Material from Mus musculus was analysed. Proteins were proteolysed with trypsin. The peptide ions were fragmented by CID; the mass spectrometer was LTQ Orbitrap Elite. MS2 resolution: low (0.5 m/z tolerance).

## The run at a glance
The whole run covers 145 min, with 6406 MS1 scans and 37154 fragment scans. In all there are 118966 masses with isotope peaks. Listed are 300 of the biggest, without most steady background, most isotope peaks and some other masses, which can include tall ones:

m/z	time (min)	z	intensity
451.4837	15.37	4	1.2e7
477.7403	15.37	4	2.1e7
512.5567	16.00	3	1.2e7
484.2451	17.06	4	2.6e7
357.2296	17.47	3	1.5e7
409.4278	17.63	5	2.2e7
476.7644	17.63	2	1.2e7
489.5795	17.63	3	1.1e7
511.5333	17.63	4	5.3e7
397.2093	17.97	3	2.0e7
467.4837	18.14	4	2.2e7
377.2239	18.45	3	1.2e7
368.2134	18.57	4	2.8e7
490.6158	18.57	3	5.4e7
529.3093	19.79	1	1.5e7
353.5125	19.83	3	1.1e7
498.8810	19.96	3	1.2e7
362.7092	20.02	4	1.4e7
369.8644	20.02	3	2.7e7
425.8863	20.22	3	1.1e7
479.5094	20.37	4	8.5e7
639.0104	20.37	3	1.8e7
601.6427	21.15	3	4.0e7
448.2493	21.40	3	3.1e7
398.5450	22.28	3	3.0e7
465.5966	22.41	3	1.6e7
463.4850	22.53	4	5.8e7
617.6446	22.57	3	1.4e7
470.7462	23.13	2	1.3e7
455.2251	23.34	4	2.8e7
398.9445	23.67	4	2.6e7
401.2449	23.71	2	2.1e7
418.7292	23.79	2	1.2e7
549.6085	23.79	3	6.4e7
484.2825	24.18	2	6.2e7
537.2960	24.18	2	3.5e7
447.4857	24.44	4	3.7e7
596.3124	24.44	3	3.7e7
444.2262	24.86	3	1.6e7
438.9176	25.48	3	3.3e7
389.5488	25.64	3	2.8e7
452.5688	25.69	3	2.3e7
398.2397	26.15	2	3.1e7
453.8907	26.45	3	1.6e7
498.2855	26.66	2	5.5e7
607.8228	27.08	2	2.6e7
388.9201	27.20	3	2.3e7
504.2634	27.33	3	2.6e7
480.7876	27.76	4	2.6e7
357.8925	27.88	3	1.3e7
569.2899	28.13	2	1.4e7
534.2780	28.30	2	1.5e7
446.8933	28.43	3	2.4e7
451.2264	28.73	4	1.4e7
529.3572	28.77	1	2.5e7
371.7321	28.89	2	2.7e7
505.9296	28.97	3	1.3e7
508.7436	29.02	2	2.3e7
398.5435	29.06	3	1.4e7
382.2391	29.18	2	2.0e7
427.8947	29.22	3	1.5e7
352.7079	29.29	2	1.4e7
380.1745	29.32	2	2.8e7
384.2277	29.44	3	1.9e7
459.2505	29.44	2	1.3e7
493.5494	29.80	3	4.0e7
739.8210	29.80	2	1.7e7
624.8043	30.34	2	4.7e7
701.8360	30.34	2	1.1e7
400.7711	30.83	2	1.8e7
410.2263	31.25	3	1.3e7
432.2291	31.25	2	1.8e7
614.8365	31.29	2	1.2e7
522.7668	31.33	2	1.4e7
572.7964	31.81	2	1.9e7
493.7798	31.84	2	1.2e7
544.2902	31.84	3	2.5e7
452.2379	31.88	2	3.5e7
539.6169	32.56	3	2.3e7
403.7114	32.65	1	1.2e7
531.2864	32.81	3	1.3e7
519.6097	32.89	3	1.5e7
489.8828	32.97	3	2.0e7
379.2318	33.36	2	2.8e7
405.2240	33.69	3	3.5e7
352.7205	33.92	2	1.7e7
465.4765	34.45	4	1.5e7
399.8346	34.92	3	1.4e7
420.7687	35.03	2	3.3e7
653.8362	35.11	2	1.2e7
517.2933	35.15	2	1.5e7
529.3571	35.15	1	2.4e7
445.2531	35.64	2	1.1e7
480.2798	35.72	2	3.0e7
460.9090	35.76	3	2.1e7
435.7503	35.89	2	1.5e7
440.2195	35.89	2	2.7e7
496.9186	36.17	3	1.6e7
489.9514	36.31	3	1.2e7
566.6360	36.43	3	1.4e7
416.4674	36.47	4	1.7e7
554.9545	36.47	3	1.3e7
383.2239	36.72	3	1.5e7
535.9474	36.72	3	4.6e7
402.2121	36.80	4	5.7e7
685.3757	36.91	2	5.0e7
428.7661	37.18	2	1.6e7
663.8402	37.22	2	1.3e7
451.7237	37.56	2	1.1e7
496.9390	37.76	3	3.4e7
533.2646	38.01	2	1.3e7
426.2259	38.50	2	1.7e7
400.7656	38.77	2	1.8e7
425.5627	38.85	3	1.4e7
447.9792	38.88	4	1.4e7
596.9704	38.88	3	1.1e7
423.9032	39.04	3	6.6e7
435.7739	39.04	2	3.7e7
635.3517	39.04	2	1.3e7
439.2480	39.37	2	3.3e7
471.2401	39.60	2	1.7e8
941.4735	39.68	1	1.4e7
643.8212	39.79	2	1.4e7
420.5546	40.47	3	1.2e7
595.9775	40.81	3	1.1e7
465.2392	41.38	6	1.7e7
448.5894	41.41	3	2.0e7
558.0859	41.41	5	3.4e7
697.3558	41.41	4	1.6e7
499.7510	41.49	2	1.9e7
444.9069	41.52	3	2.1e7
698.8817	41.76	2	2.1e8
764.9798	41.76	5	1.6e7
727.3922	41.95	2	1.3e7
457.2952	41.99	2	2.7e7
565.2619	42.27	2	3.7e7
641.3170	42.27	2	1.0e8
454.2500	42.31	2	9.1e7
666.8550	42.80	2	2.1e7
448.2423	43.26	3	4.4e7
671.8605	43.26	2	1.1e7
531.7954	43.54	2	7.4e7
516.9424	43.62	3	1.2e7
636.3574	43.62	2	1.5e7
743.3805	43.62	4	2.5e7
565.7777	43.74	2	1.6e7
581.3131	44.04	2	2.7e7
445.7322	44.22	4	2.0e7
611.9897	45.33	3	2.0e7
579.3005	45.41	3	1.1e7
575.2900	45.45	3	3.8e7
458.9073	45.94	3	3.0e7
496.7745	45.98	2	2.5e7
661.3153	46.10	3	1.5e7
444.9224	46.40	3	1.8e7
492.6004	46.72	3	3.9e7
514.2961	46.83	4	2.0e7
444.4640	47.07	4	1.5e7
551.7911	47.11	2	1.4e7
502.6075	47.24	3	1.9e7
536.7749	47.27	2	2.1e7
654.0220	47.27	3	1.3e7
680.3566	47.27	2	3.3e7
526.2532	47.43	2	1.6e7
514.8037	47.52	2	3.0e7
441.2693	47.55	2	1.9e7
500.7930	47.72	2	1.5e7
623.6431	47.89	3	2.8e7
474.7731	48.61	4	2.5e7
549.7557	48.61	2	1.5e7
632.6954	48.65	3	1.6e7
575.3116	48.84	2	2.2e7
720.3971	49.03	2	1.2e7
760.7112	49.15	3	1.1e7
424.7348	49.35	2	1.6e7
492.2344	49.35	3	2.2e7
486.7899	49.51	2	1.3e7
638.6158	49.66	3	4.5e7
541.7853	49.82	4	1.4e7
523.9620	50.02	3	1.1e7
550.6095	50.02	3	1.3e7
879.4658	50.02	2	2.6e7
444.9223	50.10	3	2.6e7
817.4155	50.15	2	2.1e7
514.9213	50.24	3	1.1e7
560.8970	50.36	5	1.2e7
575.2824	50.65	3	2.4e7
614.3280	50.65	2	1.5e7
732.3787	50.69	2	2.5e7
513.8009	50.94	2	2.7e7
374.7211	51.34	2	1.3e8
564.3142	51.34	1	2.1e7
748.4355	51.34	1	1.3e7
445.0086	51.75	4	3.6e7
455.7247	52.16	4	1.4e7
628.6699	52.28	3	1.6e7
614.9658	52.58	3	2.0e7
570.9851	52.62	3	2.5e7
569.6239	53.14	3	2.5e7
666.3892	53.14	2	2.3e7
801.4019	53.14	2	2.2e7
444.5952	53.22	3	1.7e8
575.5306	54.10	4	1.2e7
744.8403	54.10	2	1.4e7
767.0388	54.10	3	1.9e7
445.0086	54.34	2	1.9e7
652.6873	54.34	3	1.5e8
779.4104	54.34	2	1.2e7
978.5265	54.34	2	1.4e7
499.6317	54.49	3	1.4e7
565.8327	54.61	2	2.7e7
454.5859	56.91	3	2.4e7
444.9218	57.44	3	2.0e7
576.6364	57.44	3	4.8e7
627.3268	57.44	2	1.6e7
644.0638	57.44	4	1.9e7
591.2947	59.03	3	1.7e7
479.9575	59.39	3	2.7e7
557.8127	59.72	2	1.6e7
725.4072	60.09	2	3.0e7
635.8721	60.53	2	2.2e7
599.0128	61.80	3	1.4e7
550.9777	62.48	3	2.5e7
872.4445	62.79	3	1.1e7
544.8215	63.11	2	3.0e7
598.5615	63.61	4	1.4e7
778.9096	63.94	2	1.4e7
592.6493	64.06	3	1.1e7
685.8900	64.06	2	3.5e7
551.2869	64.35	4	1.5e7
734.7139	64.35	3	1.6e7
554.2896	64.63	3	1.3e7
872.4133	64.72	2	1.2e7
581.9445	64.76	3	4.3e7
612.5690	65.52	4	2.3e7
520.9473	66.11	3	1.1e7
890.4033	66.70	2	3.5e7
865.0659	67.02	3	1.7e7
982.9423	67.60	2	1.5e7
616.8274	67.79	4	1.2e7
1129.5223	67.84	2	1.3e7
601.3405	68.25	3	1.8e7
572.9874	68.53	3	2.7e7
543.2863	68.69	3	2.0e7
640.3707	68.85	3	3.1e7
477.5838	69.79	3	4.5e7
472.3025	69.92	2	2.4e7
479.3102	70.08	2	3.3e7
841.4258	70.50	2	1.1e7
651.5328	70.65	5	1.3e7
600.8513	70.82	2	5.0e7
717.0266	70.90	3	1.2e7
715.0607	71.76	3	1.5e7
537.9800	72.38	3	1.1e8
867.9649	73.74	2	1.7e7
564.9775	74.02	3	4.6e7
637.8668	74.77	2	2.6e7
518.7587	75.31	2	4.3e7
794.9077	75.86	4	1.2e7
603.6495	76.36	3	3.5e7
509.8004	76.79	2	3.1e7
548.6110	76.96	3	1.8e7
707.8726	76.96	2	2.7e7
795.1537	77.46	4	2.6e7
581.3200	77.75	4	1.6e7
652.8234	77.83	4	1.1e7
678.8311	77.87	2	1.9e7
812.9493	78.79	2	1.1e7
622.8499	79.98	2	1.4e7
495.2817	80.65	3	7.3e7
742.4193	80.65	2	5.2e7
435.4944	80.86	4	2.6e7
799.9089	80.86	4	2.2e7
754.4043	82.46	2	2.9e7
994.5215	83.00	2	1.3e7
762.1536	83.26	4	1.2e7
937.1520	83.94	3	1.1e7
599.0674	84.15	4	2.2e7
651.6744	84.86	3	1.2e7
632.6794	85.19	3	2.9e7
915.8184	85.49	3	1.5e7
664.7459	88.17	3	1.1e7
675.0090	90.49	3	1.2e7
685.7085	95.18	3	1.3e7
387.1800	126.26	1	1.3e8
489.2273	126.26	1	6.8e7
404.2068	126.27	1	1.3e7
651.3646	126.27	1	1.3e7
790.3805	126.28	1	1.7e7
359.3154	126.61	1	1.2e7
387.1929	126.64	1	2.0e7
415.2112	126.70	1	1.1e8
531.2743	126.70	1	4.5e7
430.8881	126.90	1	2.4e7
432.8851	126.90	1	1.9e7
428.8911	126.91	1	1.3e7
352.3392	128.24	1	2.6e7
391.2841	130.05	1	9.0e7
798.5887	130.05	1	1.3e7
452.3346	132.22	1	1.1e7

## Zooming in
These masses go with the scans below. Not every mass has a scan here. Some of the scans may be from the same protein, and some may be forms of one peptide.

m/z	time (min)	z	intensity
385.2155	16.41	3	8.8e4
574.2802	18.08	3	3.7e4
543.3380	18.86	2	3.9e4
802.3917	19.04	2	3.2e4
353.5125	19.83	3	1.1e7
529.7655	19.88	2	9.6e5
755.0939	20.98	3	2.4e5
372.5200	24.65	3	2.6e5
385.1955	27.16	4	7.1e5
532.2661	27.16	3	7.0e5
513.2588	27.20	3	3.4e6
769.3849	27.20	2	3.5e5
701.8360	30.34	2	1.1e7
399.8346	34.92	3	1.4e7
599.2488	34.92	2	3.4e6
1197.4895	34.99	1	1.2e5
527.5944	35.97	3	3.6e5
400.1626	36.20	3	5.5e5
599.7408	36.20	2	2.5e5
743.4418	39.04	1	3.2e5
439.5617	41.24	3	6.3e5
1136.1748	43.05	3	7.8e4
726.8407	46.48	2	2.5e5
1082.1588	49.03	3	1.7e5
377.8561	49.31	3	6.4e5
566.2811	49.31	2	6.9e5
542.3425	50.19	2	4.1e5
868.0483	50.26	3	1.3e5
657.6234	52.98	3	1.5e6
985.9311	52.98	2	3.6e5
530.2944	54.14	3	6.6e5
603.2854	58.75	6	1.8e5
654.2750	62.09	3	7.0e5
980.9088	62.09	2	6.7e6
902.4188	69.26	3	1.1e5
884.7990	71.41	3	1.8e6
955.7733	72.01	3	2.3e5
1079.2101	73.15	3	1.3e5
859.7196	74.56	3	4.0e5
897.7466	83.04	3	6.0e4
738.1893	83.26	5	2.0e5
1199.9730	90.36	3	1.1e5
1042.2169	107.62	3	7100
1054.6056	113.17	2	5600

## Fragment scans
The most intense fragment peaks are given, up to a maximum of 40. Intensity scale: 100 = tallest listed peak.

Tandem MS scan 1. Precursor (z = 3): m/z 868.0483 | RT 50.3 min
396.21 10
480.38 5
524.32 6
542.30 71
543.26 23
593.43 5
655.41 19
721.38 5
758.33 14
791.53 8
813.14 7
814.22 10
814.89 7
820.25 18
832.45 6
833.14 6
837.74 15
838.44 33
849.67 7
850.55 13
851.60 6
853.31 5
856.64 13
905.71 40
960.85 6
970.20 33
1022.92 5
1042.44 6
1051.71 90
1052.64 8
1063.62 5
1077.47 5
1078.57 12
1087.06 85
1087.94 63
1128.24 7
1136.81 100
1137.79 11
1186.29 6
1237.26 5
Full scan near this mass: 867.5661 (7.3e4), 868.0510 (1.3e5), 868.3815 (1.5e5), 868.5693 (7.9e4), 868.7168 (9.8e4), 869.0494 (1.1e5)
Marked peaks: [(1042.44, "y7"), (813.14, "y11^2"), (542.30, "y11^3"), (905.71, "y13^2"), (970.20, "y14^2"), (1051.71, "y15^2"), (1087.06, "y16^2"), (1136.81, "y17^2"), (758.33, "y17^3"), (1186.29, "y18^2"), (820.25, "y19^3"), (850.55, "b9"), (960.85, "y14-H2O^2"), (832.45, "b9-H2O"), (524.32, "b11-H2O^2"), (851.60, "b9 M+1")]
Rank 1: GSSVVAYEGQSWH(cam)DYC(cam)FHC(cam)KK (0.15); GSSVVAYEGQSWHDYC(cam)FHC(cam)K(cam)K (0.05); GSSVVAYEGQSWHDYC(cam)FH(cam)C(cam)KK (0.05); GSSVVAYEGQSWHD(cam)YC(cam)FHC(cam)KK (0.05); something unlisted (0.70)
The fragments leave the site open.
Source protein: Four and a half LIM domains protein 1 (Fhl1, P97447), if the peptide is right

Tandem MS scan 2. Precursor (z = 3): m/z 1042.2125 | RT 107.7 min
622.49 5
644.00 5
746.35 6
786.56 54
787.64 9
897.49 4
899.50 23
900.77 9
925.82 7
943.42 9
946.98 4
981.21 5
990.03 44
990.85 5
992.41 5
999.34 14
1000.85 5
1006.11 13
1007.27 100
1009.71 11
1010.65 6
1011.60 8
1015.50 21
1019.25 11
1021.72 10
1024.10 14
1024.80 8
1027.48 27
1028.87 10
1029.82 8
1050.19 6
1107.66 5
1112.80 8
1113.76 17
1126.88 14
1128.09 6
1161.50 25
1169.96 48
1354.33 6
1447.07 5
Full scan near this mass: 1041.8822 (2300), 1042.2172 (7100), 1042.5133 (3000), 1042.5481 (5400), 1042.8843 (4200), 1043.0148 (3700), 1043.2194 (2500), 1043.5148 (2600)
Marked peaks: [(786.56, "y8"), (899.50, "y9"), (1027.48, "y10"), (1126.88, "y11"), (999.34, "b18^2"), (1112.80, "b20^2"), (1169.96, "b21^2"), (1009.71, "y10-H2O"), (1007.27, "y19-H2O^2"), (746.35, "b7-H2O"), (787.64, "y8 M+1")]
Rank 1: AFSDPFVEAEKSNLAYDIVQLPTGLTGIK with an M+1 precursor (0.40); AFSDPFVEAEKSN(deam)LAYDIVQLPTGLTGIK (0.15); something unlisted (0.45)
The 1 Da shift has two readings: isotope or deamidation.
Source protein: Heat shock 70 kDa protein 4 (Hspa4, Q61316), if the peptide is right

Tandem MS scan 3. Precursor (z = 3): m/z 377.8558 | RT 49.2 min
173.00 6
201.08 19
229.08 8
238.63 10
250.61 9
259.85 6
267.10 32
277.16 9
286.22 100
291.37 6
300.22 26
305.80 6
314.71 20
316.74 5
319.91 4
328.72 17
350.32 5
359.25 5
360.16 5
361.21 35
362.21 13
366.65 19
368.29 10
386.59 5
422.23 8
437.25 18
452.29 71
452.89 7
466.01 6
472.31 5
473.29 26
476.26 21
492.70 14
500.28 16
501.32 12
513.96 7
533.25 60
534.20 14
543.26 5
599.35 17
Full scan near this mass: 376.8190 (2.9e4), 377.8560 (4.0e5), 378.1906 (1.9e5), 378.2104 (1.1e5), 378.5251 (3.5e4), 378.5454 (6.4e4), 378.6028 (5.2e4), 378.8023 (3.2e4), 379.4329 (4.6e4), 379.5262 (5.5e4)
Marked peaks: [(361.21, "y2"), (476.26, "y3"), (238.63, "y3^2"), (533.25, "y4"), (267.10, "y4^2"), (316.74, "y5^2"), (452.29, "y7^2"), (229.08, "b2"), (500.28, "b4"), (250.61, "b4^2"), (599.35, "b5"), (300.22, "b5^2"), (328.72, "b6^2"), (368.29, "b3-NH3"), (201.08, "a2"), (534.20, "y4 M+1")]
Rank 1: DLRDVGDWR (0.99)
Source protein: Troponin I, fast skeletal muscle (Tnni2, P13412)

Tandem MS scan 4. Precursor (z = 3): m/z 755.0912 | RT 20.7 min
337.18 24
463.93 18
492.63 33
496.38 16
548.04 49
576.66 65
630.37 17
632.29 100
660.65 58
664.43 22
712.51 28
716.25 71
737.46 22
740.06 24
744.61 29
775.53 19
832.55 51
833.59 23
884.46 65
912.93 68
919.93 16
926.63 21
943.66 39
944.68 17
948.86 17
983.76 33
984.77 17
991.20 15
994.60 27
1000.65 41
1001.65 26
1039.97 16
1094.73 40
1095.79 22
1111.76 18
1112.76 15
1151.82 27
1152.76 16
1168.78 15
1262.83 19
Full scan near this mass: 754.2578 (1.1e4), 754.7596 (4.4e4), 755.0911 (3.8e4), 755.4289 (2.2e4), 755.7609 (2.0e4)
Marked peaks: [(630.37, "y5"), (660.65, "y12^2"), (912.93, "y18^2"), (948.86, "y19^2"), (983.76, "y20^2"), (712.51, "y22^3"), (775.53, "b9"), (943.66, "b11"), (1111.76, "b13"), (994.60, "b21^2"), (576.66, "y17^3 or y10^2"), (944.68, "b11 M+1"), (1112.76, "b13 M+1")]
Rank 1: KPAAAPAPAPAPAPAPAK(cm)PKEEK (0.15); K(cm)PAAAPAPAPAPAPAPAKPKEEK (0.10); something unlisted (0.75)
The fragments leave the site open.
Source protein: Myosin light chain 1/3, skeletal muscle isoform (Myl1, P05977), if the peptide is right

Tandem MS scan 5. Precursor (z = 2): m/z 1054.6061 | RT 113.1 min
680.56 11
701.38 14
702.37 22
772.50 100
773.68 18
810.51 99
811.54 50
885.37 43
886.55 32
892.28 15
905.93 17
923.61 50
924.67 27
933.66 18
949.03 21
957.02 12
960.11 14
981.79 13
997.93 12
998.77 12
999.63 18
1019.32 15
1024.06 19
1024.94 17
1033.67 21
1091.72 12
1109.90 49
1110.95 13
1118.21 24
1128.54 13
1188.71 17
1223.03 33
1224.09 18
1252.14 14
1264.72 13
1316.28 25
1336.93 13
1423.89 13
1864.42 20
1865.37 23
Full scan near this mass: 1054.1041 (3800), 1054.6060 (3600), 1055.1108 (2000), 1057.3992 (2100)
Marked peaks: [(810.51, "y7"), (923.61, "y8"), (1109.90, "y10"), (1223.03, "y11"), (997.93, "y18^2"), (702.37, "b6"), (999.63, "b9"), (981.79, "b9-H2O or b18^2"), (811.54, "y7 M+1"), (924.67, "y8 M+1"), (1110.95, "y10 M+1"), (1224.09, "y11 M+1")]
Rank 1: (carb)-AELSEEALLSVLPTIRVPK (0.85); something unlisted (0.15)
Source protein: Ubiquitin carboxyl-terminal hydrolase 5 (Usp5, P56399)

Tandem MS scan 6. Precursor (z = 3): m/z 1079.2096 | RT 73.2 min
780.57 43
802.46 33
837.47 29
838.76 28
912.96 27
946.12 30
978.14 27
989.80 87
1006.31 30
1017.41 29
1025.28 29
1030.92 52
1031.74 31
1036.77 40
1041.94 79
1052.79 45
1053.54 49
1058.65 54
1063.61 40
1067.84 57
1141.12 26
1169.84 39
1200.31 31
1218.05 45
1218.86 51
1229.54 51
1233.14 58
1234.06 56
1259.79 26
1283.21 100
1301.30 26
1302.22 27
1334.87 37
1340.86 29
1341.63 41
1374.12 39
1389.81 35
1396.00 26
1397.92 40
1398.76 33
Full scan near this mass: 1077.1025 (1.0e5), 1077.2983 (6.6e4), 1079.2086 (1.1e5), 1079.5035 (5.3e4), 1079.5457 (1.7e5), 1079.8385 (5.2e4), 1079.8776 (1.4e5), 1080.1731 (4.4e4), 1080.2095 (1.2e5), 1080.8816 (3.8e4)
Marked peaks: [(780.57, "y7"), (1259.79, "y11"), (1233.14, "y21^2"), (1397.92, "y24^2"), (1396.00, "b13"), (1334.87, "b24^2")]
Rank 1: LGVTADDVK(cam)NVIIWGNHSSTQYPDVNHAK (0.15); LGVTADDVKNVIIWGNHSSTQYPDVNH(cam)AK (0.05); LGVTADDVKNVIIWGNH(cam)SSTQYPDVNHAK (0.05); something unlisted (0.75)
The fragments leave the site open.
Source protein: Malate dehydrogenase, cytoplasmic (Mdh1, P14152), if the peptide is right

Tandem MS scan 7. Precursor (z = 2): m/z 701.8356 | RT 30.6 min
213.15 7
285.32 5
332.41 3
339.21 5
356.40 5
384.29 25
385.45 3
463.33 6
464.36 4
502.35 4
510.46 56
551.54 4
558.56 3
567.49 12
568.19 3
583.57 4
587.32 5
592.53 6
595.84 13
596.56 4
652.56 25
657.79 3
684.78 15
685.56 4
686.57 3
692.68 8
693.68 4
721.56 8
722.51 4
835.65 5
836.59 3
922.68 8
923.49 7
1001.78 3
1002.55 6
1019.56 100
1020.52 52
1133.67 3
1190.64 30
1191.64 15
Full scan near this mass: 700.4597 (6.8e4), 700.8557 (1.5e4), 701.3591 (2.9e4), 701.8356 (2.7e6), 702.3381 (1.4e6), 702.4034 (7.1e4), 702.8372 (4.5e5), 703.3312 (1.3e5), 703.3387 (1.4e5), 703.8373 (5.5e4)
Marked peaks: [(332.41, "y3"), (592.53, "y5"), (721.56, "y6"), (835.65, "y7"), (1019.56, "y9"), (510.46, "y9^2"), (1133.67, "y10"), (567.49, "y10^2"), (1190.64, "y11"), (595.84, "y11^2"), (652.56, "y12^2"), (213.15, "b2"), (384.29, "b4"), (1002.55, "y9-NH3"), (551.54, "b6-NH3"), (356.40, "a4"), (692.68, "parent-H2O^2"), (385.45, "b4 M+1"), (722.51, "y6 M+1"), (836.59, "y7 M+1"), (1020.52, "y9 M+1"), (1191.64, "y11 M+1")]
Rank 1: VLGNPSNEEMNAK (0.99)
Source protein: Myosin light chain 1/3, skeletal muscle isoform (Myl1, P05977)

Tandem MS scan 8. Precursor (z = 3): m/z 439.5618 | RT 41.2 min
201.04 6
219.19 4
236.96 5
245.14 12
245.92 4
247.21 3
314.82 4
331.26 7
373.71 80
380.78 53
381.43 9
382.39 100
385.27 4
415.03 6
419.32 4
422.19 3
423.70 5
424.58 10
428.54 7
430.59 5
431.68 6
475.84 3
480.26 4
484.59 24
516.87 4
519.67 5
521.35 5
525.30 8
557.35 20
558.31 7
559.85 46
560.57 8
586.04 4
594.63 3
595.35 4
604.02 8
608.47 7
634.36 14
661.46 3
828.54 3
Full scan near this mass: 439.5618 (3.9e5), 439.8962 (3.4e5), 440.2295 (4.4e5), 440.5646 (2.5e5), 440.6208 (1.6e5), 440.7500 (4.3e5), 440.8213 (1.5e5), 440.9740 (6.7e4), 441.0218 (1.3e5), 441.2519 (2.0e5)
Marked peaks: [(245.14, "y3^2"), (661.46, "y5"), (331.26, "y5^2"), (380.78, "y6^2"), (385.27, "b3"), (557.35, "b4"), (828.54, "b7"), (201.04, "a2"), (558.31, "b4 M+1")]
Rank 1: DLRD(cam)VGDWRK (0.45); (cam)-DLRDVGDWRK (0.15); D(cam)LRDVGDWRK (0.10); something unlisted (0.30)
The fragments leave the site open.
Source protein: Troponin I, fast skeletal muscle (Tnni2, P13412), if the peptide is right

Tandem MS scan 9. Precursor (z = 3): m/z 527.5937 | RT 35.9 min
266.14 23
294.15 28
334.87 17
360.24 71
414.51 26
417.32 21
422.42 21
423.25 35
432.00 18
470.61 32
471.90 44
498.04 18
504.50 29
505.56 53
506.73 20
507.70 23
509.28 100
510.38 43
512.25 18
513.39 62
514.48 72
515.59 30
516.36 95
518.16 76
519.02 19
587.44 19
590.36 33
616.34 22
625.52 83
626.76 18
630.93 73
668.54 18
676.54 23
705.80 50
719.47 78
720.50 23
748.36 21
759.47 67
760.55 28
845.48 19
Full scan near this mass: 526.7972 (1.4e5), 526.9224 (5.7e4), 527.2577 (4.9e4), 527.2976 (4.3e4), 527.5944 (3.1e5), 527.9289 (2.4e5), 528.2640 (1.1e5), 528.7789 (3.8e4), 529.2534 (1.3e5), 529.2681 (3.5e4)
Marked peaks: [(509.28, "y5"), (719.47, "y7"), (360.24, "y7^2"), (625.52, "y12^2"), (705.80, "y13^2"), (470.61, "y13^3"), (748.36, "b6"), (432.00, "b7^2"), (587.44, "b10^2"), (417.32, "y8^2 or y12^3"), (510.38, "y5 M+1"), (720.50, "y7 M+1")]
Rank 1: K(carb)C(cam)AGC(cam)KNPITGFGK (0.30); (carb)-KC(cam)AGC(cam)KNPITGFGK (0.10); something unlisted (0.60)
The fragments leave the site open.
Source protein: Four and a half LIM domains protein 1 (Fhl1, P97447), if the peptide is right

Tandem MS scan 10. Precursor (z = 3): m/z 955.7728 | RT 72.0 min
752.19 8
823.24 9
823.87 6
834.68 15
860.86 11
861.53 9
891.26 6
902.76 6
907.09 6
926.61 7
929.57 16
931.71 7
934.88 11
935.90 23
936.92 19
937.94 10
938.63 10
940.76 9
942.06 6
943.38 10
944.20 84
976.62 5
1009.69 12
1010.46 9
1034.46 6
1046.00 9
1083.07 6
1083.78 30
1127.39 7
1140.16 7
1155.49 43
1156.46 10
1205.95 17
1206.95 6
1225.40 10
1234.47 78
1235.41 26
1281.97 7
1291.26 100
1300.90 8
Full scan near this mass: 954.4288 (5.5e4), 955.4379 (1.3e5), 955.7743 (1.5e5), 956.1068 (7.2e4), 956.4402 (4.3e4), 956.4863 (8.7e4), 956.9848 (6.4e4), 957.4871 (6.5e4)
Marked peaks: nothing assigned
Rank 1: unassigned

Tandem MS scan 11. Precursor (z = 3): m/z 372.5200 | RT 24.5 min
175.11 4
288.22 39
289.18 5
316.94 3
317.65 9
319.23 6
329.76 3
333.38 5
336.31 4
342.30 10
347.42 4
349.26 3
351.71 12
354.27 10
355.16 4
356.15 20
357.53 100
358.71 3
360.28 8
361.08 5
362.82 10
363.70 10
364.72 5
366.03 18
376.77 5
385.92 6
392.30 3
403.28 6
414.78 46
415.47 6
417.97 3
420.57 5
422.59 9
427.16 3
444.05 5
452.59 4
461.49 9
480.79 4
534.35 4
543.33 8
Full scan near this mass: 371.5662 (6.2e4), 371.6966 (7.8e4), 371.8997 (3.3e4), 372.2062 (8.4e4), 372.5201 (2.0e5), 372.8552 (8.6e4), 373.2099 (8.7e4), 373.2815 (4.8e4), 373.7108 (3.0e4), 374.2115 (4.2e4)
Marked peaks: [(175.11, "y1"), (288.22, "y2"), (403.28, "y3"), (534.35, "y4"), (461.49, "y7^2"), (357.53, "b5^2"), (414.78, "b6^2")]
Rank 1: (cam)-HKVC(cam)MDLR (0.60); H(cam)KVC(cam)MDLR (0.15); HK(cam)VC(cam)MDLR (0.10)
The fragments leave the site open.
Source protein: Troponin I, fast skeletal muscle (Tnni2, P13412)

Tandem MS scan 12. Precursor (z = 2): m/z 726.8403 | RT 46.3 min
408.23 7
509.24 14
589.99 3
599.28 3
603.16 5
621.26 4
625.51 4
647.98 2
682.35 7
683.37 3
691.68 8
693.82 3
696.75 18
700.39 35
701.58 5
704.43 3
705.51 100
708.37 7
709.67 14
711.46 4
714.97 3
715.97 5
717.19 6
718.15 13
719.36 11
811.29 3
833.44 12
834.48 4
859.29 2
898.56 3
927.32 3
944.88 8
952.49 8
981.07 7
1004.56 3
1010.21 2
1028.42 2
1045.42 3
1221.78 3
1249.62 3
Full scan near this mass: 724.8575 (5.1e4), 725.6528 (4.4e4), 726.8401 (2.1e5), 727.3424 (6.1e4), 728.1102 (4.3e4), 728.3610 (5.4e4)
Marked peaks: [(408.23, "y4"), (509.24, "y5"), (719.36, "y7"), (833.44, "y8"), (1004.56, "y9"), (1045.42, "b9"), (1249.62, "b11"), (603.16, "b5-NH3"), (717.19, "b6-NH3"), (927.32, "b8-NH3"), (1028.42, "b9-NH3"), (718.15, "parent-H2O^2"), (834.48, "y8 M+1")]
Rank 1: C(cam)AGC(cam)K(carb)NPITGFGK (0.75); (carb)-C(cam)AGC(cam)KNPITGFGK (0.15)
The fragments leave the site open.
Source protein: Four and a half LIM domains protein 1 (Fhl1, P97447)

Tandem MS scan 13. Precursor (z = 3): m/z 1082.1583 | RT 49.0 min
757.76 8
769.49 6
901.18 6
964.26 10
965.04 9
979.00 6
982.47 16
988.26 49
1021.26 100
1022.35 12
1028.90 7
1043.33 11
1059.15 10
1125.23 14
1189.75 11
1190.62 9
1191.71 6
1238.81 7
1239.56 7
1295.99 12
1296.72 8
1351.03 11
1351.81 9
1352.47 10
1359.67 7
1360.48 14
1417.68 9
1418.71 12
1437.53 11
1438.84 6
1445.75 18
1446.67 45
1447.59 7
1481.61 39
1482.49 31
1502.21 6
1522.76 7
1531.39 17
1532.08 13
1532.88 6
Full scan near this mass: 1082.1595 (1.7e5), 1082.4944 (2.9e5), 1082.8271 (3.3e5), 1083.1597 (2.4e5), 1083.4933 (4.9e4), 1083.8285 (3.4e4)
Marked peaks: [(979.00, "y15^2"), (1043.33, "y16^2"), (1295.99, "y20^2"), (1445.75, "y23^2"), (964.26, "y23^3"), (1481.61, "y24^2"), (988.26, "y24^3"), (1021.26, "y25^3"), (1446.67, "b14"), (1447.59, "b14 M+1")]
Rank 1: AIVAGDQNVEYKGTVWHK(cam)DC(cam)FTC(cam)SNC(cam)K (0.15); AIVAGDQNVEYKGTVWH(cam)KDC(cam)FTC(cam)SNC(cam)K (0.15); something unlisted (0.70)
The fragments leave the site open.
Source protein: Four and a half LIM domains protein 1 (Fhl1, P97447), if the peptide is right

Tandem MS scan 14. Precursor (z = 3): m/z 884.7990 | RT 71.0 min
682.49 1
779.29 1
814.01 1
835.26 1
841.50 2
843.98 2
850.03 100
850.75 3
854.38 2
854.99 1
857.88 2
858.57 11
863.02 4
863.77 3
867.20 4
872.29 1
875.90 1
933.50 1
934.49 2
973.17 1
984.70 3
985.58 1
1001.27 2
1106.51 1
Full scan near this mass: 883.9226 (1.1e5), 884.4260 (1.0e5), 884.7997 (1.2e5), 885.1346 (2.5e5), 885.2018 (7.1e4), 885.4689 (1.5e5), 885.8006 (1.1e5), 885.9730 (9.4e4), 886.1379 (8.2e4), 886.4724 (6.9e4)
Marked peaks: nothing assigned
Rank 1: no reliable match

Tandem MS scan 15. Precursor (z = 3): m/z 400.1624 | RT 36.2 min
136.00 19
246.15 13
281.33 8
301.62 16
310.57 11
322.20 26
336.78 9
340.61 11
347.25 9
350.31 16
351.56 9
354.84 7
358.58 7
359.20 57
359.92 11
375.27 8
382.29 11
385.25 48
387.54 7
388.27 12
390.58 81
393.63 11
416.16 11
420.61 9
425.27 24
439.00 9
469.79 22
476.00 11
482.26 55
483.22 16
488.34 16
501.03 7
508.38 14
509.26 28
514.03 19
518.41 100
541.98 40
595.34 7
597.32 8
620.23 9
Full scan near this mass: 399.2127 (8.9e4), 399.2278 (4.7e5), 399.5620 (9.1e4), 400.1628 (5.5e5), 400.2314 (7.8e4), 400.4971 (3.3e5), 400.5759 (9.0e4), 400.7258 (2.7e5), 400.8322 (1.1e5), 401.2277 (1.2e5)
Marked peaks: [(322.20, "y2"), (482.26, "y3"), (597.32, "y4"), (425.27, "y6^2"), (518.41, "y7^2"), (301.62, "b4^2"), (359.20, "b5^2"), (350.31, "b2 or b5-H2O^2"), (483.22, "y3 M+1")]
Rank 1: YWHDN(deam)C(cam)FR (0.95)
Source protein: Four and a half LIM domains protein 1 (Fhl1, P97447)

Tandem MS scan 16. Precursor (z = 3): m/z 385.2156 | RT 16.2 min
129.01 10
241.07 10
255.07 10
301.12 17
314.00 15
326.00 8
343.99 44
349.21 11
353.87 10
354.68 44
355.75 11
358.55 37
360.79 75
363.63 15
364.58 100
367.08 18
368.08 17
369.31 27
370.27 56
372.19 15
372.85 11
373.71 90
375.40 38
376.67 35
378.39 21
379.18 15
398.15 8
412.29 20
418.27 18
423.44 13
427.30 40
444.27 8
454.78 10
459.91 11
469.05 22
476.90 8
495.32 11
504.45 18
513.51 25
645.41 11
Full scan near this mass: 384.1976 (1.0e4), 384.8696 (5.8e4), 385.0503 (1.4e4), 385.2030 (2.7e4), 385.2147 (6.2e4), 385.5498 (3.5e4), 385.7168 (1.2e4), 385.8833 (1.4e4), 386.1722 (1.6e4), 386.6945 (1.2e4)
Marked peaks: [(444.27, "y4"), (645.41, "y6"), (427.30, "y8^2"), (513.51, "y9^2"), (301.12, "b2"), (372.19, "b3"), (412.29, "b7^2"), (469.05, "b8^2"), (129.01, "y1-H2O"), (459.91, "b8-H2O^2"), (504.45, "b9^2 or y9-H2O^2")]
Rank 1: KD(cam)AHSNLLAK (0.40); (cam)-KDAHSNLLAK (0.15); K(cam)DAHSNLLAK (0.15); something unlisted (0.30)
The fragments leave the site open.
Source protein: Protein NipSnap homolog 2 (Nipsnap2, O55126), if the peptide is right

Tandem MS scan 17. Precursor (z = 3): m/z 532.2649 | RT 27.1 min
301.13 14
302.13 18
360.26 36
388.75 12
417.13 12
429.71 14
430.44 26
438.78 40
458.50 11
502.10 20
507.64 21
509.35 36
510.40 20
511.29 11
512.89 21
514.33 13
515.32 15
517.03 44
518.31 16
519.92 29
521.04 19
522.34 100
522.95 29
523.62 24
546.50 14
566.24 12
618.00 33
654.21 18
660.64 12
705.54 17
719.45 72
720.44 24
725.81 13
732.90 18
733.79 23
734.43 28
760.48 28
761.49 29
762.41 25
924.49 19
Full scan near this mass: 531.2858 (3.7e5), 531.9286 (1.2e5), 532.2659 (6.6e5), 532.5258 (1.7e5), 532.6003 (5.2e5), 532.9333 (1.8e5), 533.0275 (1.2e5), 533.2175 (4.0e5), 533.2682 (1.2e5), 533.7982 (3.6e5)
Marked peaks: nothing assigned
Rank 1: unidentified

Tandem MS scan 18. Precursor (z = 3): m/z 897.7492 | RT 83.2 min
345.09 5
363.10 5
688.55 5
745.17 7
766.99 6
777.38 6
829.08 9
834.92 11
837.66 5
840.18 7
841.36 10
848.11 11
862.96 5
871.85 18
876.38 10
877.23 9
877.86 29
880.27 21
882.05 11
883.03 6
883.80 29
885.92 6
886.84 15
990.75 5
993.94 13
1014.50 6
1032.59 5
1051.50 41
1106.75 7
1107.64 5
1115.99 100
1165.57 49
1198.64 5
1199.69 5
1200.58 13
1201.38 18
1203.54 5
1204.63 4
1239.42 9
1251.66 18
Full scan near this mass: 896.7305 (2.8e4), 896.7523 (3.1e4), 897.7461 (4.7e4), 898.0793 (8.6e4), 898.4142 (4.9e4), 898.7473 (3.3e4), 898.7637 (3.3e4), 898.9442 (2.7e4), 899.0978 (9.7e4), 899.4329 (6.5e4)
Marked peaks: [(1115.99, "y17^2"), (363.10, "b3"), (345.09, "b3-H2O"), (848.11, "y13^2 or b13^2")]
Rank 1: (carb)-FTAVEDQYYC(cam)VDC(cam)YKNFVAKK (0.30); something unlisted (0.70)
Source protein: Four and a half LIM domains protein 1 (Fhl1, P97447), if the peptide is right

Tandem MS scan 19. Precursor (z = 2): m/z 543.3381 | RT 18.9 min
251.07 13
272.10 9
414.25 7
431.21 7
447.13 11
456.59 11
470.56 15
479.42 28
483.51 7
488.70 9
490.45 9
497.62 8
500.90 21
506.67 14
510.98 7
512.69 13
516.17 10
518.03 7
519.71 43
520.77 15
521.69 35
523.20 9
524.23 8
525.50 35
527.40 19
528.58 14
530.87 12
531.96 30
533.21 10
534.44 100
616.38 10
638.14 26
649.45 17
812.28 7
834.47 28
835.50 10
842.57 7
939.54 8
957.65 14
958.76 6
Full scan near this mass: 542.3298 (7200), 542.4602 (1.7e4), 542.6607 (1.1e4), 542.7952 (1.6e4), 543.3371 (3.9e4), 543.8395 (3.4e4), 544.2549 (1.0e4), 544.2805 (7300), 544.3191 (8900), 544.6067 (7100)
Marked peaks: [(431.21, "y4"), (616.38, "y5"), (842.57, "y7"), (957.65, "y8"), (479.42, "y8^2"), (939.54, "b8"), (414.25, "y4-NH3"), (534.44, "parent-H2O^2"), (958.76, "y8 M+1")]
Rank 1: KDLLK(cam)ANVK (0.60); something unlisted (0.40)
Source protein: Malate dehydrogenase, cytoplasmic (Mdh1, P14152), if the peptide is right

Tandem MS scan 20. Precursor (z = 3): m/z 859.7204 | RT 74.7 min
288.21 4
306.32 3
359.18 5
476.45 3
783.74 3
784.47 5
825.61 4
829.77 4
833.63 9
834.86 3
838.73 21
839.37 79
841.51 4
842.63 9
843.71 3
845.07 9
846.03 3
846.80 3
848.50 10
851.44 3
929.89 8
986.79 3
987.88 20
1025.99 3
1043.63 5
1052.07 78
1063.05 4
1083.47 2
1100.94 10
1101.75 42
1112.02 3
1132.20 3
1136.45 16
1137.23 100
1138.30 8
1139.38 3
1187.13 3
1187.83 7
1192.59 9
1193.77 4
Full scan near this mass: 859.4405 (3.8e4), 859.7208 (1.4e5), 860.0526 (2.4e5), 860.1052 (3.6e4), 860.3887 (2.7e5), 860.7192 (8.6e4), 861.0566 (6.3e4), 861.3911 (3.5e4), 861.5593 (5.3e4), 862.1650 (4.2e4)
Marked peaks: [(783.74, "y12^2"), (929.89, "y14^2"), (986.79, "y15^2"), (1100.94, "y17^2"), (1136.45, "y18^2"), (1187.13, "y19^2"), (306.32, "b2"), (848.50, "b7"), (851.44, "y7-H2O"), (288.21, "b2-H2O"), (359.18, "b3-H2O")]
Rank 1: (cam)-FTAVEDQYYC(cam)VDC(cam)YKNFVAK (0.40); something unlisted (0.60)
Source protein: Four and a half LIM domains protein 1 (Fhl1, P97447), if the peptide is right

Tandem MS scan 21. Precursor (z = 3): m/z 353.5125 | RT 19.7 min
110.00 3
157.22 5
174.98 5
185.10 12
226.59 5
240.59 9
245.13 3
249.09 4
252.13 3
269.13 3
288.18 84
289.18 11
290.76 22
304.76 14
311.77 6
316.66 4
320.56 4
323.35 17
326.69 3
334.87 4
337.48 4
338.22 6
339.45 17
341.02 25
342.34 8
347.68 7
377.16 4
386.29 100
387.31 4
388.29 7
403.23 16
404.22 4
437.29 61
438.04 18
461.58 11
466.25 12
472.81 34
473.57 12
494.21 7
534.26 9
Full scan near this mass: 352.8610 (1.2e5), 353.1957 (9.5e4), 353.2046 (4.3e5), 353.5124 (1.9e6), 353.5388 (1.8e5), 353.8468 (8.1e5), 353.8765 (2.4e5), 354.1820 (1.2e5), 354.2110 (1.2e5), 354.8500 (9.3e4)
Marked peaks: [(174.98, "y1"), (288.18, "y2"), (403.23, "y3"), (534.26, "y4"), (461.58, "y7^2"), (386.29, "b6^2"), (249.09, "b2-NH3"), (404.22, "y3 M+1")]
Rank 1: HKVC(cam)MDLR (0.99)
Source protein: Troponin I, fast skeletal muscle (Tnni2, P13412)

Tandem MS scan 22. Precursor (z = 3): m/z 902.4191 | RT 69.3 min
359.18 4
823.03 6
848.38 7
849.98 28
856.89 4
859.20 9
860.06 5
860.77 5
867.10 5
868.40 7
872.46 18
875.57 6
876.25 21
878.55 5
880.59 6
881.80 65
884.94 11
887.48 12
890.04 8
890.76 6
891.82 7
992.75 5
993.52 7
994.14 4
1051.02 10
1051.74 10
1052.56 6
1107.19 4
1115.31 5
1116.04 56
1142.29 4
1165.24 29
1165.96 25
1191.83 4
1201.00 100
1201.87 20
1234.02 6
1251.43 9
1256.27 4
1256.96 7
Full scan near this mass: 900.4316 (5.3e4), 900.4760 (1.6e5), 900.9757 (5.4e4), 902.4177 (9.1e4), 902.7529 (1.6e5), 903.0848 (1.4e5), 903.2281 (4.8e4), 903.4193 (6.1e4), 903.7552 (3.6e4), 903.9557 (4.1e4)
Marked peaks: [(1051.02, "y16^2"), (1165.24, "y18^2"), (1201.00, "y19^2"), (1251.43, "y20^2"), (848.38, "b7"), (359.18, "b3-H2O")]
Rank 1: (cam)-FTAVEDQYYC(cam)VDC(cam)YKNFVAKK (0.30); something unlisted (0.70)
Source protein: Four and a half LIM domains protein 1 (Fhl1, P97447), if the peptide is right

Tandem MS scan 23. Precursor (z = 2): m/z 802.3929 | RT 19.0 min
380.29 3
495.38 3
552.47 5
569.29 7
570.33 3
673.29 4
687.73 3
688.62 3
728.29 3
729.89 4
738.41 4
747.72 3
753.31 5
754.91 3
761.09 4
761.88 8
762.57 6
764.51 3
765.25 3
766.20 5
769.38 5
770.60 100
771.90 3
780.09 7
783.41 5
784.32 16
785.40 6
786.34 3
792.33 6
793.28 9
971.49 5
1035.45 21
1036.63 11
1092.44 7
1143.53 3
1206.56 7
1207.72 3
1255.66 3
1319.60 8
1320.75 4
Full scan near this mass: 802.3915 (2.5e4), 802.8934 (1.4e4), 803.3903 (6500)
Marked peaks: [(1035.45, "y9"), (1206.56, "y11"), (1319.60, "y12"), (569.29, "b5"), (753.31, "b7"), (380.29, "b3-H2O"), (552.47, "b5-NH3"), (1255.66, "b11-NH3"), (793.28, "parent-H2O^2"), (570.33, "b5 M+1"), (1036.63, "y9 M+1"), (1207.72, "y11 M+1"), (1320.75, "y12 M+1")]
Rank 1: (cam)-KVLGNPSNEEM(ox)NAK (0.15); K(cam)VLGNPSNEEM(ox)NAK (0.15); something unlisted (0.70)
The fragments leave the site open.
Source protein: Myosin light chain 1/3, skeletal muscle isoform (Myl1, P05977), if the peptide is right

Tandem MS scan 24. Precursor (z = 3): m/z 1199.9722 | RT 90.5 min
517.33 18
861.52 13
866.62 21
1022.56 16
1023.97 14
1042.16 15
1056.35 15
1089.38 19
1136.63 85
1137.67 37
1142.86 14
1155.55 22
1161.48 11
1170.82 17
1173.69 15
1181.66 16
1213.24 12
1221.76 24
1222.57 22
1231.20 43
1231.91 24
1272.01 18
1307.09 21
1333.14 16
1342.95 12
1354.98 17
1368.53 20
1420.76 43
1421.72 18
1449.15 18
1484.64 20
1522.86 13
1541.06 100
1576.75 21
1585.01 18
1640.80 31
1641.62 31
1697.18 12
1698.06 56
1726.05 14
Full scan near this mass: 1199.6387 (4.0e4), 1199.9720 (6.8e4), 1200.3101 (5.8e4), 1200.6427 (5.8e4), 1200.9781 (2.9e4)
Marked peaks: [(517.33, "y5"), (861.52, "y8"), (1136.63, "y11"), (1420.76, "y14"), (1576.75, "y16"), (1221.76, "y24^2"), (1307.09, "y26^2"), (1155.55, "b12"), (1089.38, "b22^2"), (1181.66, "b24^2"), (1231.20, "b25^2"), (1368.53, "b28^2"), (1449.15, "b29^2"), (1484.64, "b30^2"), (1541.06, "b31^2"), (1640.80, "b33^2"), (1726.05, "b35^2"), (1333.14, "b27^2 or y27-H2O^2"), (1137.67, "y11 M+1"), (1421.72, "y14 M+1")]
Rank 1: LIASVADDEAAVPNNKITVVGVGQVGM(ox)AC(cam)AISILGK with an M+1 precursor (0.85); something unlisted (0.15)
Source protein: L-lactate dehydrogenase B chain (Ldhb, P16125)

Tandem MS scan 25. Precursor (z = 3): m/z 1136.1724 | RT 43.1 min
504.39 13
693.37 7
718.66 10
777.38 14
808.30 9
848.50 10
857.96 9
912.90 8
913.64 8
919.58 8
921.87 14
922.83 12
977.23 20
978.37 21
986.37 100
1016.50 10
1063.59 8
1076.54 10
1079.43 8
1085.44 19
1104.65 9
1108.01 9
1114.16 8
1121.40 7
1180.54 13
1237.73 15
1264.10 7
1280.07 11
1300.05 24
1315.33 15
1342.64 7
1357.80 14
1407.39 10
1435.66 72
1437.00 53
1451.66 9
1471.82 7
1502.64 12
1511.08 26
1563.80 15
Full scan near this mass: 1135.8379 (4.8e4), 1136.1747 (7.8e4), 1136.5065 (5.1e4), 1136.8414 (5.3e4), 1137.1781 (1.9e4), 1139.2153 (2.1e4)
Marked peaks: [(504.39, "y5"), (777.38, "y7"), (848.50, "y8"), (919.58, "y9"), (1079.43, "y10"), (1180.54, "y11"), (1237.73, "y12"), (1435.66, "y14"), (1563.80, "y15"), (1300.05, "y23^2"), (1357.80, "y24^2"), (1407.39, "y25^2"), (1511.08, "y27^2"), (693.37, "b7"), (808.30, "b8"), (1016.50, "b10"), (1342.64, "b12"), (1471.82, "b13"), (857.96, "b15^2"), (986.37, "b17^2"), (1085.44, "b19^2"), (1114.16, "b20^2"), (1280.07, "b23^2"), (913.64, "b16-H2O^2"), (1076.54, "b19-H2O^2")]
Rank 1: KAADAHVDAHYYEQN(deam)EQPTGTC(cam)AAC(cam)ITGGNR (0.35); KAADAHVDAHYYEQ(deam)NEQPTGTC(cam)AAC(cam)ITGGNR (0.25); KAADAHVDAHYYEQNEQ(deam)PTGTC(cam)AAC(cam)ITGGNR (0.15); KAADAHVDAHYYEQNEQPTGTC(cam)AAC(cam)ITGGNR with an M+1 precursor (0.10); something unlisted (0.15)
Source protein: Adenosine kinase (Adk, P55264)

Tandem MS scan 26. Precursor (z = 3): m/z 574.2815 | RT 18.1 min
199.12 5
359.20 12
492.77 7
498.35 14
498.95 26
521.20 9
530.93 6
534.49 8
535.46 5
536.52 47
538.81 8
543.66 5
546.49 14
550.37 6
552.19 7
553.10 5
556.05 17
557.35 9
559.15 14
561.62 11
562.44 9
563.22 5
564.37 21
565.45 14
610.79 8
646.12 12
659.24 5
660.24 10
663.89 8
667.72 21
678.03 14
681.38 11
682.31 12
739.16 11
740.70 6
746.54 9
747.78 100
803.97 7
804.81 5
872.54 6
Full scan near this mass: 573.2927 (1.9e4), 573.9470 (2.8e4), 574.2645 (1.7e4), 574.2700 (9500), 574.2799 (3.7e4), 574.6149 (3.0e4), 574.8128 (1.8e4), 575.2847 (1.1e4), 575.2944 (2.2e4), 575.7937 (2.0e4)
Marked peaks: [(359.20, "y3"), (546.49, "y9^2"), (610.79, "y10^2"), (667.72, "y11^2"), (747.78, "y12^2"), (498.95, "y12^3"), (803.97, "y13^2"), (536.52, "y13^3"), (559.15, "b9^2"), (681.38, "b11^2"), (550.37, "b9-H2O^2"), (199.12, "a2")]
Rank 1: ILC(cam)NKC(cam)ATREDSPR with an M+1 precursor (0.99)
Source protein: Four and a half LIM domains protein 1 (Fhl1, P97447)

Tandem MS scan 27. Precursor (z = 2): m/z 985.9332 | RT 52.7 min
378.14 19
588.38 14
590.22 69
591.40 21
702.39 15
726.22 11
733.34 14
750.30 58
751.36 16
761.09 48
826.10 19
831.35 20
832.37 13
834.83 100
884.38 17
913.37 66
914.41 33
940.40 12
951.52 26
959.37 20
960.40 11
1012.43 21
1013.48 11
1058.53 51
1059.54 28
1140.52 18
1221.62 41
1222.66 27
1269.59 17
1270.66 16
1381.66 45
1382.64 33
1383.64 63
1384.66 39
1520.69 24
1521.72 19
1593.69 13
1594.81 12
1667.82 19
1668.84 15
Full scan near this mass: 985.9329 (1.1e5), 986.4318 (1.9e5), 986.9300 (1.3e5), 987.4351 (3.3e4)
Marked peaks: [(378.14, "y3"), (590.22, "y5"), (750.30, "y6"), (913.37, "y7"), (1012.43, "y8"), (1140.52, "y9"), (1269.59, "y10"), (1383.64, "y11"), (1520.69, "y12"), (761.09, "y12^2"), (1667.82, "y13"), (834.83, "y13^2"), (884.38, "y14^2"), (588.38, "b4"), (702.39, "b5"), (831.35, "b6"), (959.37, "b7"), (1058.53, "b8"), (1221.62, "b9"), (1381.66, "b10"), (1593.69, "b12"), (733.34, "y6-NH3"), (591.40, "y5 M+1"), (751.36, "y6 M+1"), (832.37, "b6 M+1"), (914.41, "y7 M+1"), (960.40, "b7 M+1"), (1013.48, "y8 M+1"), (1059.54, "b8 M+1"), (1222.66, "b9 M+1"), (1270.66, "y10 M+1"), (1382.64, "b10 M+1"), (1384.66, "y11 M+1"), (1521.72, "y12 M+1"), (1594.81, "b12 M+1"), (1668.84, "y13 M+1")]
Rank 1: (cam)-FVFHNEQVYC(cam)PDC(cam)AK (0.85); something unlisted (0.15)
Source protein: Four and a half LIM domains protein 1 (Fhl1, P97447)

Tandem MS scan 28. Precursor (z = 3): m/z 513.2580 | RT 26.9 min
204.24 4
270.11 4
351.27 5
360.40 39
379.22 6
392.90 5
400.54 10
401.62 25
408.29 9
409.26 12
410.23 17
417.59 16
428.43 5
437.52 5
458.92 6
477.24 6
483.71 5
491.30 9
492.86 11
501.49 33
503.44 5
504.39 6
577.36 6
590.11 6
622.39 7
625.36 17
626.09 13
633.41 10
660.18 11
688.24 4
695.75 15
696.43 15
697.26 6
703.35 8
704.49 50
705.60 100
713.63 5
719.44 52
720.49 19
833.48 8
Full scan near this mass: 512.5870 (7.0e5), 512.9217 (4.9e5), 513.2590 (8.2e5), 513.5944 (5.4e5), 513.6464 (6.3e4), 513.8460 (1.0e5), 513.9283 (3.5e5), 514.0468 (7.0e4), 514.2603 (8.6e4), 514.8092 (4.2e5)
Marked peaks: [(204.24, "y2"), (351.27, "y3"), (408.29, "y4"), (622.39, "y6"), (719.44, "y7"), (833.48, "y8"), (590.11, "y11^2"), (625.36, "y12^2"), (705.60, "y13^2"), (577.36, "b5"), (410.23, "b7^2"), (491.30, "y5-H2O"), (360.40, "y7^2 or b3"), (417.59, "y8^2 or y12^3"), (696.43, "b13^2 or y13-H2O^2"), (720.49, "y7 M+1")]
Rank 1: KC(cam)AGC(cam)KNPITGFGK (0.99)
Source protein: Four and a half LIM domains protein 1 (Fhl1, P97447)

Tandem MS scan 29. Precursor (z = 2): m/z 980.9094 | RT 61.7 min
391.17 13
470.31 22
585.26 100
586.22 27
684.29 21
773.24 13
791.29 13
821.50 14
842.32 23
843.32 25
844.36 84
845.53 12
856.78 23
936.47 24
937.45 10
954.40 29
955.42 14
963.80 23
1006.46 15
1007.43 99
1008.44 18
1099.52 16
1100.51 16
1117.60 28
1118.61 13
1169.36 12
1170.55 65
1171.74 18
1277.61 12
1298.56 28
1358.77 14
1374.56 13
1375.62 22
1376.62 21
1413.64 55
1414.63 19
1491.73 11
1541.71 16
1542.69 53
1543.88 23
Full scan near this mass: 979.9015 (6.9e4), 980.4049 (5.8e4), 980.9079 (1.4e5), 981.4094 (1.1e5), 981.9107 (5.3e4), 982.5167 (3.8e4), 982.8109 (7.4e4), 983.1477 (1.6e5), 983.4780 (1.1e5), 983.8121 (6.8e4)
Marked peaks: [(470.31, "y3"), (585.26, "y4"), (684.29, "y5"), (844.36, "y6"), (1007.43, "y7"), (1170.55, "y8"), (1298.56, "y9"), (1413.64, "y10"), (1542.69, "y11"), (821.50, "y12^2"), (856.78, "y13^2"), (791.29, "b7"), (954.40, "b8"), (1117.60, "b9"), (1277.61, "b10"), (1491.73, "b12"), (773.24, "b7-H2O"), (936.47, "b8-H2O"), (1099.52, "b9-H2O"), (391.17, "a4"), (586.22, "y4 M+1"), (845.53, "y6 M+1"), (955.42, "b8 M+1"), (1008.44, "y7 M+1"), (1118.61, "b9 M+1"), (1171.74, "y8 M+1"), (1414.63, "y10 M+1"), (1543.88, "y11 M+1")]
Rank 1: FTAVEDQYYC(cam)VDC(cam)YK (0.99)
Source protein: Four and a half LIM domains protein 1 (Fhl1, P97447)

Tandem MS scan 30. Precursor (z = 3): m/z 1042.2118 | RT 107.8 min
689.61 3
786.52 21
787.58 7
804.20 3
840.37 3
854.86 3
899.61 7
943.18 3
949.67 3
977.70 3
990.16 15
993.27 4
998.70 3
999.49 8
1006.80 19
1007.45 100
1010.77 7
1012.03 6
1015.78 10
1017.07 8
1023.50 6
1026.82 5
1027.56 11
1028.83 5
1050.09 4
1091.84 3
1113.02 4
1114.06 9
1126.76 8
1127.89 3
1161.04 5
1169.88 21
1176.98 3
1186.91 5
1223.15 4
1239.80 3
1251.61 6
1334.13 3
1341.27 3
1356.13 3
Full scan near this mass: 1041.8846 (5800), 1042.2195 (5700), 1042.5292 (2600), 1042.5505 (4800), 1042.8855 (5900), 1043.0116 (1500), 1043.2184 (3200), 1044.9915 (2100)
Marked peaks: [(689.61, "y7"), (786.52, "y8"), (899.61, "y9"), (1027.56, "y10"), (1126.76, "y11"), (1239.80, "y12"), (1015.78, "y19^2"), (999.49, "b18^2"), (1169.88, "b21^2"), (1007.45, "y19-H2O^2"), (787.58, "y8 M+1"), (1127.89, "y11 M+1")]
Rank 1: AFSDPFVEAEKSNLAYDIVQLPTGLTGIK with an M+1 precursor (0.85); something unlisted (0.15)
Source protein: Heat shock 70 kDa protein 4 (Hspa4, Q61316)

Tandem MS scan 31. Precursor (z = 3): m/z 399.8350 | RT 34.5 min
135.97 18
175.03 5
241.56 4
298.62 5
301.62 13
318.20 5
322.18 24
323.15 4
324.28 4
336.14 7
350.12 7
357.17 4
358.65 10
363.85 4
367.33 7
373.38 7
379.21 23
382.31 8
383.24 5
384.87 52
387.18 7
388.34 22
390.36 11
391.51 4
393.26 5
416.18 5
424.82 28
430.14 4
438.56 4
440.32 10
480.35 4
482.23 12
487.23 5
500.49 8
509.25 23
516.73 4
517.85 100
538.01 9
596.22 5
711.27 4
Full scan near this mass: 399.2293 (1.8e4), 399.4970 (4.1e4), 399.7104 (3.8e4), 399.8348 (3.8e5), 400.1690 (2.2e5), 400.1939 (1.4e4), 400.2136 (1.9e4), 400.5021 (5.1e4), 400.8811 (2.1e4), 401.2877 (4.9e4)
Compared with scan 15, the neutral mass is about 0.98 Da lighter. Shared peaks include that scan's b4^2, y2, y3 and y6^2.
Marked peaks: [(175.03, "y1"), (322.18, "y2"), (482.23, "y3"), (241.56, "y3^2"), (596.22, "y4"), (298.62, "y4^2"), (711.27, "y5"), (424.82, "y6^2"), (517.85, "y7^2"), (350.12, "b2"), (487.23, "b3"), (301.62, "b4^2"), (358.65, "b5^2"), (438.56, "b6^2")]
Rank 1: YWHDNC(cam)FR (0.99)
Source protein: Four and a half LIM domains protein 1 (Fhl1, P97447)

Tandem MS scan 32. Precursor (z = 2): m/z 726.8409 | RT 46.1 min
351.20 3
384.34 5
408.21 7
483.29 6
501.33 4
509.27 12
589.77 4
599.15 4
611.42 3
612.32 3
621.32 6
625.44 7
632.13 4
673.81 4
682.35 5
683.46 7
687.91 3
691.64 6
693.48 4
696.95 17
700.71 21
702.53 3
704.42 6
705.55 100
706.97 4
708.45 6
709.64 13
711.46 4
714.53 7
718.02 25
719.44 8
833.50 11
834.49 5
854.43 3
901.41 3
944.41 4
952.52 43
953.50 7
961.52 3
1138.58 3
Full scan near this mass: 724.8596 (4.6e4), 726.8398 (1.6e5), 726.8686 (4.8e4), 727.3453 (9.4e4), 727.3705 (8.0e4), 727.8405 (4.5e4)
Compared with scan 28, the neutral mass is about 85.08 Da lighter. Shared peaks include scan 28's y3, y4, y7 and y8.
Marked peaks: [(351.20, "y3"), (408.21, "y4"), (509.27, "y5"), (719.44, "y7"), (833.50, "y8"), (961.52, "y9"), (944.41, "b8"), (702.53, "y7-NH3"), (718.02, "parent-H2O^2"), (834.49, "y8 M+1")]
Rank 1: (carb)-C(cam)AGC(cam)KNPITGFGK (0.90)
Source protein: Four and a half LIM domains protein 1 (Fhl1, P97447)

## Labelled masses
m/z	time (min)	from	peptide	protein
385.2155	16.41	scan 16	KD(cam)AHSNLLAK (only a guess)	Nipsnap2, if the peptide is right
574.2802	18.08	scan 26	ILC(cam)NKC(cam)ATREDSPR with an M+1 precursor	Fhl1
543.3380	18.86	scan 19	KDLLK(cam)ANVK (uncertain)	Mdh1, if the peptide is right
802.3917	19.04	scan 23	(cam)-KVLGNPSNEEM(ox)NAK (only a guess)	Myl1, if the peptide is right
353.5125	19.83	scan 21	HKVC(cam)MDLR	Tnni2
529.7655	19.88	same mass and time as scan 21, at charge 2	HKVC(cam)MDLR	Tnni2
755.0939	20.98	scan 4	KPAAAPAPAPAPAPAPAK(cm)PKEEK (only a guess)	Myl1, if the peptide is right
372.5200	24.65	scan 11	(cam)-HKVC(cam)MDLR (site uncertain)	Tnni2
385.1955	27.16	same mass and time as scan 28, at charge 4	KC(cam)AGC(cam)KNPITGFGK	Fhl1
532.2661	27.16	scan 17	unlabelled	-
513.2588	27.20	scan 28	KC(cam)AGC(cam)KNPITGFGK	Fhl1
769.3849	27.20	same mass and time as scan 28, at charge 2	KC(cam)AGC(cam)KNPITGFGK	Fhl1
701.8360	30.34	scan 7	VLGNPSNEEMNAK	Myl1
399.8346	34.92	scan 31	YWHDNC(cam)FR	Fhl1
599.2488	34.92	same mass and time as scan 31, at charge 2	YWHDNC(cam)FR	Fhl1
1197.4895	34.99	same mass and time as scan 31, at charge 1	YWHDNC(cam)FR	Fhl1
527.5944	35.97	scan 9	K(carb)C(cam)AGC(cam)KNPITGFGK (only a guess)	Fhl1, if the peptide is right
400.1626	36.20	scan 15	YWHDN(deam)C(cam)FR	Fhl1
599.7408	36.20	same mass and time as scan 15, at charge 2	YWHDN(deam)C(cam)FR	Fhl1
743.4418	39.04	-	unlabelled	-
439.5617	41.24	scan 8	DLRD(cam)VGDWRK (only a guess)	Tnni2, if the peptide is right
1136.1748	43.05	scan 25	KAADAHVDAHYYEQN(deam)EQPTGTC(cam)AAC(cam)ITGGNR (modification uncertain)	Adk
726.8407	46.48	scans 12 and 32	(carb)-C(cam)AGC(cam)KNPITGFGK	Fhl1
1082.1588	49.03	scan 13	AIVAGDQNVEYKGTVWHK(cam)DC(cam)FTC(cam)SNC(cam)K (only a guess)	Fhl1, if the peptide is right
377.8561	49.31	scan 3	DLRDVGDWR	Tnni2
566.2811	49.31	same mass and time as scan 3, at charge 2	DLRDVGDWR	Tnni2
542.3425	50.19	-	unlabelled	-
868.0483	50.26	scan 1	GSSVVAYEGQSWH(cam)DYC(cam)FHC(cam)KK (only a guess)	Fhl1, if the peptide is right
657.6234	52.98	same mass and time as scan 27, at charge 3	(cam)-FVFHNEQVYC(cam)PDC(cam)AK	Fhl1
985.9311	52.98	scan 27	(cam)-FVFHNEQVYC(cam)PDC(cam)AK	Fhl1
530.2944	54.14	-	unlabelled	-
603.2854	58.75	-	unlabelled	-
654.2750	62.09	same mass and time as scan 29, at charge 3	FTAVEDQYYC(cam)VDC(cam)YK	Fhl1
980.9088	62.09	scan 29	FTAVEDQYYC(cam)VDC(cam)YK	Fhl1
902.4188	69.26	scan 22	(cam)-FTAVEDQYYC(cam)VDC(cam)YKNFVAKK (only a guess)	Fhl1, if the peptide is right
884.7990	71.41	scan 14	unlabelled	-
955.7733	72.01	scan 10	unlabelled	-
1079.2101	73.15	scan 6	LGVTADDVK(cam)NVIIWGNHSSTQYPDVNHAK (only a guess)	Mdh1, if the peptide is right
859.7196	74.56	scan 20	(cam)-FTAVEDQYYC(cam)VDC(cam)YKNFVAK (only a guess)	Fhl1, if the peptide is right
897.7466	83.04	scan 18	(carb)-FTAVEDQYYC(cam)VDC(cam)YKNFVAKK (only a guess)	Fhl1, if the peptide is right
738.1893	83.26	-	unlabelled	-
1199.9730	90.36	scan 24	LIASVADDEAAVPNNKITVVGVGQVGM(ox)AC(cam)AISILGK with an M+1 precursor	Ldhb
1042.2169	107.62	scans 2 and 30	AFSDPFVEAEKSNLAYDIVQLPTGLTGIK with an M+1 precursor	Hspa4
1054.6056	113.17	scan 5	(carb)-AELSEEALLSVLPTIRVPK	Usp5

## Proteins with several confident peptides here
- Scans 3, 11 and 21: 2 peptides of Troponin I, fast skeletal muscle (Tnni2, P13412). These scans cover residues 131-138 and 154-162 of its 182 residues. Scan 8 may belong here too.
- Scans 12, 15, 26, 27, 28, 29, 31 and 32: 6 peptides of Four and a half LIM domains protein 1 (Fhl1, P97447). These scans cover residues 60-67, 87-100, 200-214, 220-233 and 264-278 of its 280 residues. Scans 1, 9, 13, 18, 20 and 22 may belong here too.